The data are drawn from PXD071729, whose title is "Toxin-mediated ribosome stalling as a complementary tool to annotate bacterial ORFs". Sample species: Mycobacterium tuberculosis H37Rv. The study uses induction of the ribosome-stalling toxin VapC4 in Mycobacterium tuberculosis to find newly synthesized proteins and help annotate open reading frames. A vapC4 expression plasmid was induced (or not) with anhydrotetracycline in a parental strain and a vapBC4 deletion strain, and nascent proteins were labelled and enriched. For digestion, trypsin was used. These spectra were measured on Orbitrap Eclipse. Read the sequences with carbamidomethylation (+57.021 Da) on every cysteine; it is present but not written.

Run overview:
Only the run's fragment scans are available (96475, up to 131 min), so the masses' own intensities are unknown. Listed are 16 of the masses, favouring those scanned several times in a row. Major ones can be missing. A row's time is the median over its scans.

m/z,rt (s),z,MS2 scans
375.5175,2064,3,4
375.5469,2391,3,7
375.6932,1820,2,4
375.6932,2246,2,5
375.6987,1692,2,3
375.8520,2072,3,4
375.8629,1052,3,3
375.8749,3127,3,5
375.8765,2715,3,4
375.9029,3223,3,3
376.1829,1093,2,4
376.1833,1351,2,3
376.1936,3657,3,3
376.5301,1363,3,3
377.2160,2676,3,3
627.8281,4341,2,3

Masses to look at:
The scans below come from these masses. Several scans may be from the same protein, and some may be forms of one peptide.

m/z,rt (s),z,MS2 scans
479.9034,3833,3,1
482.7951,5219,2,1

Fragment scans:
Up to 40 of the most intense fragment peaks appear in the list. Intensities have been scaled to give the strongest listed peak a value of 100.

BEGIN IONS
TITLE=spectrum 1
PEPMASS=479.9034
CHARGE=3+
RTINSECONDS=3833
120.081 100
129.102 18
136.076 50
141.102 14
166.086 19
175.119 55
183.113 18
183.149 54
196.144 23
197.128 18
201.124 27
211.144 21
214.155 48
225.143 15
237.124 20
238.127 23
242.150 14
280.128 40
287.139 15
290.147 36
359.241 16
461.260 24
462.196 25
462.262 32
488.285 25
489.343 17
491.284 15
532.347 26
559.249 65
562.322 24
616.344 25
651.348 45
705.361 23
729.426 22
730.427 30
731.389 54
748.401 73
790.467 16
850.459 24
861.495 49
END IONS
First choice: IRQEFGFPGDDR via the M+1 peak
ID confidence: very likely
Competing matches: nothing close
Protein: HTH-type transcriptional regulator Rv1816 (Rv1816, P9WMC9)
Marked peaks: 120.08 is immonium F; 559.25 is y5; 175.12 is y1; 731.39 is b6; 280.13 is y5++; 290.15 is y2; 462.20 is y4

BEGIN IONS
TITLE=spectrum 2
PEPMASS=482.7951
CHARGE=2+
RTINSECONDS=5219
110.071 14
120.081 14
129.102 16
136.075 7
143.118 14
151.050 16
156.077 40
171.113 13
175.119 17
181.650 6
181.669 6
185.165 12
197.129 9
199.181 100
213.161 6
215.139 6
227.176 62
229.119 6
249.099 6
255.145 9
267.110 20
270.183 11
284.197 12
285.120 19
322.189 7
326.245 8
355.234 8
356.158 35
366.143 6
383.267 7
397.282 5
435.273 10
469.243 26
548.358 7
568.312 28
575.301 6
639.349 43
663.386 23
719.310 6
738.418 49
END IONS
First choice: LLVAVLAEH
ID confidence: near certain
Competing matches: nothing close
Protein: HTH-type transcriptional regulator Rv1816 (Rv1816, P9WMC9)
Marked peaks: 199.18 is a2; 227.18 is b2; 738.42 is y7; 639.35 is y6; 156.08 is y1; 356.16 is y3; 568.31 is y5; 469.24 is y4; 267.11 is y2-H2O; 285.12 is y2; 110.07 is immonium H; 143.12 is int(VA-CO); 171.11 is int(VA); 185.17 is int(LV-CO); 284.20 is int(LVA); 270.18 is int(VAV); 355.23 is int(AVLA); 326.25 is b3; 383.27 is int(LVAV); 213.16 is int(LV); 397.28 is b4

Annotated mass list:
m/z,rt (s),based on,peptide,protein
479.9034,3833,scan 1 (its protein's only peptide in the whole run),IRQEFGFPGDDR via the M+1 peak,Rv1816 (rests on one peptide)
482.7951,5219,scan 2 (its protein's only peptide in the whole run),LLVAVLAEH,Rv1816 (rests on one peptide)

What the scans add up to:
- Scans 1 and 2: 2 peptides of HTH-type transcriptional regulator Rv1816 (Rv1816, P9WMC9). These scans cover residues 173-184 and 226-234 of its 234 residues.